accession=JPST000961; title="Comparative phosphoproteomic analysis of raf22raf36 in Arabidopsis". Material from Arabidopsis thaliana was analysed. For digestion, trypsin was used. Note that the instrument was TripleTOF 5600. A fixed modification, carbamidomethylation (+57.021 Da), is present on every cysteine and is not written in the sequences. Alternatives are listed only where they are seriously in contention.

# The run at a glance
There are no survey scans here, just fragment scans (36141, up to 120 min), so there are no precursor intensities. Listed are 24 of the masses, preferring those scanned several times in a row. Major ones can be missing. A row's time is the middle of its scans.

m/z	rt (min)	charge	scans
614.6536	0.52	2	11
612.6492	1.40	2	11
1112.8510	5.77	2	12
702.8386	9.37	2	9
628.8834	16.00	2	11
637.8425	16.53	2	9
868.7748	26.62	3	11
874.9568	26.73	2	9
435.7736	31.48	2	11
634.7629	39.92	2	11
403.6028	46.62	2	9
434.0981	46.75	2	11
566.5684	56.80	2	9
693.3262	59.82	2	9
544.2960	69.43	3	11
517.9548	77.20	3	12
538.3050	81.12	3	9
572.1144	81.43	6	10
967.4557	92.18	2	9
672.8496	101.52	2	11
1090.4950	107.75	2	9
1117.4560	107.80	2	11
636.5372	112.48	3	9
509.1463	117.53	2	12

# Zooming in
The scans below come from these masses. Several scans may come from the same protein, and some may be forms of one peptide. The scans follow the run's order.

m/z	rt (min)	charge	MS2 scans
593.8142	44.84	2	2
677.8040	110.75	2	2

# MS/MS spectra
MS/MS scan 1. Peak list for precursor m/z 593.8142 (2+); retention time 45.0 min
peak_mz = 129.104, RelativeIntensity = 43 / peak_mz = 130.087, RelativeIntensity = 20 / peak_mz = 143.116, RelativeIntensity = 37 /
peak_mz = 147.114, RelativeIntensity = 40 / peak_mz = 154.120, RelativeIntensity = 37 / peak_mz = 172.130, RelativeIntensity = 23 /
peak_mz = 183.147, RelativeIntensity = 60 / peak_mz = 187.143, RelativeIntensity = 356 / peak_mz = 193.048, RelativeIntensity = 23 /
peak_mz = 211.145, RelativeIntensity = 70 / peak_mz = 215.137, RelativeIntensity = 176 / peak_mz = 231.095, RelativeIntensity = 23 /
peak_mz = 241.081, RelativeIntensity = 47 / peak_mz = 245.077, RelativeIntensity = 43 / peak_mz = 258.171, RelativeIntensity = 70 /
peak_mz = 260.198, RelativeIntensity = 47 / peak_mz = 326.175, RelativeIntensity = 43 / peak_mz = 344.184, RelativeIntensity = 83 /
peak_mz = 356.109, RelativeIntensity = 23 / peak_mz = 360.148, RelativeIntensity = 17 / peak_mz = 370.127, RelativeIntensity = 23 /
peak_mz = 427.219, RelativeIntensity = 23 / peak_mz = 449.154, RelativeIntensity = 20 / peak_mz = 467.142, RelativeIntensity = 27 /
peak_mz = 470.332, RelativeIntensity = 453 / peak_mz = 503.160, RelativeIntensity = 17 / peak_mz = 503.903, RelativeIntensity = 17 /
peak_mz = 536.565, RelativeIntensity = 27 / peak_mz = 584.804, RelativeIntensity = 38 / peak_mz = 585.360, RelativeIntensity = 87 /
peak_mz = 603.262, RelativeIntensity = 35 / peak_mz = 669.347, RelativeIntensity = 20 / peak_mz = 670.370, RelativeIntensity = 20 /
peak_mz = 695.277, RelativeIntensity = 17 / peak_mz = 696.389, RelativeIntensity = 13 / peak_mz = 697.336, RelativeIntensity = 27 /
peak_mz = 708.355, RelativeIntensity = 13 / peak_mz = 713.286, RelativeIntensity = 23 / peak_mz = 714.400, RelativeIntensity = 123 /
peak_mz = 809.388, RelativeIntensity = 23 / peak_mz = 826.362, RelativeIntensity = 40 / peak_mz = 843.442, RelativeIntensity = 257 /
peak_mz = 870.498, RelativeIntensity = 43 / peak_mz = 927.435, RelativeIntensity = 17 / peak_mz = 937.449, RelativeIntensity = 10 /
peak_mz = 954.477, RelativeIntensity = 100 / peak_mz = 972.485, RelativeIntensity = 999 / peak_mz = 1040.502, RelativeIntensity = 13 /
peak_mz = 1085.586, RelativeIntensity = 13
Best match: TLEEEDPIIK
Confidence: confident
Peak annotations: 129.10 y(1)-H2O; 130.09 y(1)-NH3; 147.11 y(1); 183.15 int PI-CO; 187.14 a(2); 211.15 int PI; 215.14 b(2); 245.08 int ED; 260.20 y(2); 326.18 b(3)-H2O; 344.18 b(3); 470.33 y(4); 503.16 int EEED; 584.80 p-H2O++; 585.36 y(5); 696.39 y(6)-H2O; 714.40 y(6); 843.44 y(7); 927.44 b(8); 954.48 y(8)-H2O; 972.49 y(8); 1040.50 b(9); 1085.59 y(9)

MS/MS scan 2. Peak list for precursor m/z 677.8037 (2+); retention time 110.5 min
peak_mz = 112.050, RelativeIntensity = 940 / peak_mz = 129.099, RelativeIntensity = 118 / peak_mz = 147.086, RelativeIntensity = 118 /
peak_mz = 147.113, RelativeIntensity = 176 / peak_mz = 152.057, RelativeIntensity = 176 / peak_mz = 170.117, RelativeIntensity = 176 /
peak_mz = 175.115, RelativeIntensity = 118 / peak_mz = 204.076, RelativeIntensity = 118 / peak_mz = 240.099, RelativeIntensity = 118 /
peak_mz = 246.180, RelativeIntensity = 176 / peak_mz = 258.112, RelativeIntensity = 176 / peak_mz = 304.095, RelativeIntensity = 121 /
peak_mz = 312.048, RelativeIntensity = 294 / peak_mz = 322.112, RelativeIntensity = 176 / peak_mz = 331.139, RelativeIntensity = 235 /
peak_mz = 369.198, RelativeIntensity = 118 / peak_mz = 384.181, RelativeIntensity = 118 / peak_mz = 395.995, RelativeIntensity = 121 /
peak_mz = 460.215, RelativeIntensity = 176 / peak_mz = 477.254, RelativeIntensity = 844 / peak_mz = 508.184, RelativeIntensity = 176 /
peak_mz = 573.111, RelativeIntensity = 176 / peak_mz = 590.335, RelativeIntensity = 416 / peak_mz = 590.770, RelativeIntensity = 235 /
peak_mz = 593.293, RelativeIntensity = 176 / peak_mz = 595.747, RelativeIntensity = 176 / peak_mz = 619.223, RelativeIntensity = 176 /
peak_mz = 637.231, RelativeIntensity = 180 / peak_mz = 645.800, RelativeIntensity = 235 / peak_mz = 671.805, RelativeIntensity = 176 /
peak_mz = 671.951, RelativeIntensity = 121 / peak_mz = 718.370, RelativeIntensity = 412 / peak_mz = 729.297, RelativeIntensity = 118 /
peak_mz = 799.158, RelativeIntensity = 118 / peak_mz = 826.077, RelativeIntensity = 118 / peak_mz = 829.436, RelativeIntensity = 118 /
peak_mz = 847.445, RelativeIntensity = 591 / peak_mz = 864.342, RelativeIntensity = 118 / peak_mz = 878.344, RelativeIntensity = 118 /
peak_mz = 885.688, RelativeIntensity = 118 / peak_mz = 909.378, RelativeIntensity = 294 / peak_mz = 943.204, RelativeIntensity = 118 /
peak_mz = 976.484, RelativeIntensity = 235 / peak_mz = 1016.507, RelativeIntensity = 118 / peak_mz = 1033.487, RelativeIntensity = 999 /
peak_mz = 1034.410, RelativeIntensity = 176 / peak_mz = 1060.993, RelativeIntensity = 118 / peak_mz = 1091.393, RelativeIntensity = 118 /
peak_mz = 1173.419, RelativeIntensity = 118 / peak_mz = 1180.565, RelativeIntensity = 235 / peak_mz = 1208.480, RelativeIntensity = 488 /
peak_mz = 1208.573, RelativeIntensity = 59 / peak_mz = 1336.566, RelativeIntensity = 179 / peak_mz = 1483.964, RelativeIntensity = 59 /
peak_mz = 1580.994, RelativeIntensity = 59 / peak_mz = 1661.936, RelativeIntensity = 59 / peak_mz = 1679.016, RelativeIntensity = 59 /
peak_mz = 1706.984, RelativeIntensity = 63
Best match: SSM[Oxidation]GEEQICAVK
Confidence: confident
Peak annotations: 147.11 y(1); 246.18 y(2); 304.10 b(3)-H2O; 322.11 b(3); 460.22 y(4)-NH3; 477.25 y(4); 590.34 y(5); 590.77 y(10)++; 645.80 p-CH4SO++; 829.44 y(7)-H2O; 847.45 y(7); 878.34 b(8); 976.48 y(8); 1033.49 y(9); 1091.39 b(10)-H2O; 1208.48 b(11)

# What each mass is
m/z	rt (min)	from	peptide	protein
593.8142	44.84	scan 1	TLEEEDPIIK	ML3
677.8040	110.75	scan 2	SSM[Oxidation]GEEQICAVK	ELF5A-2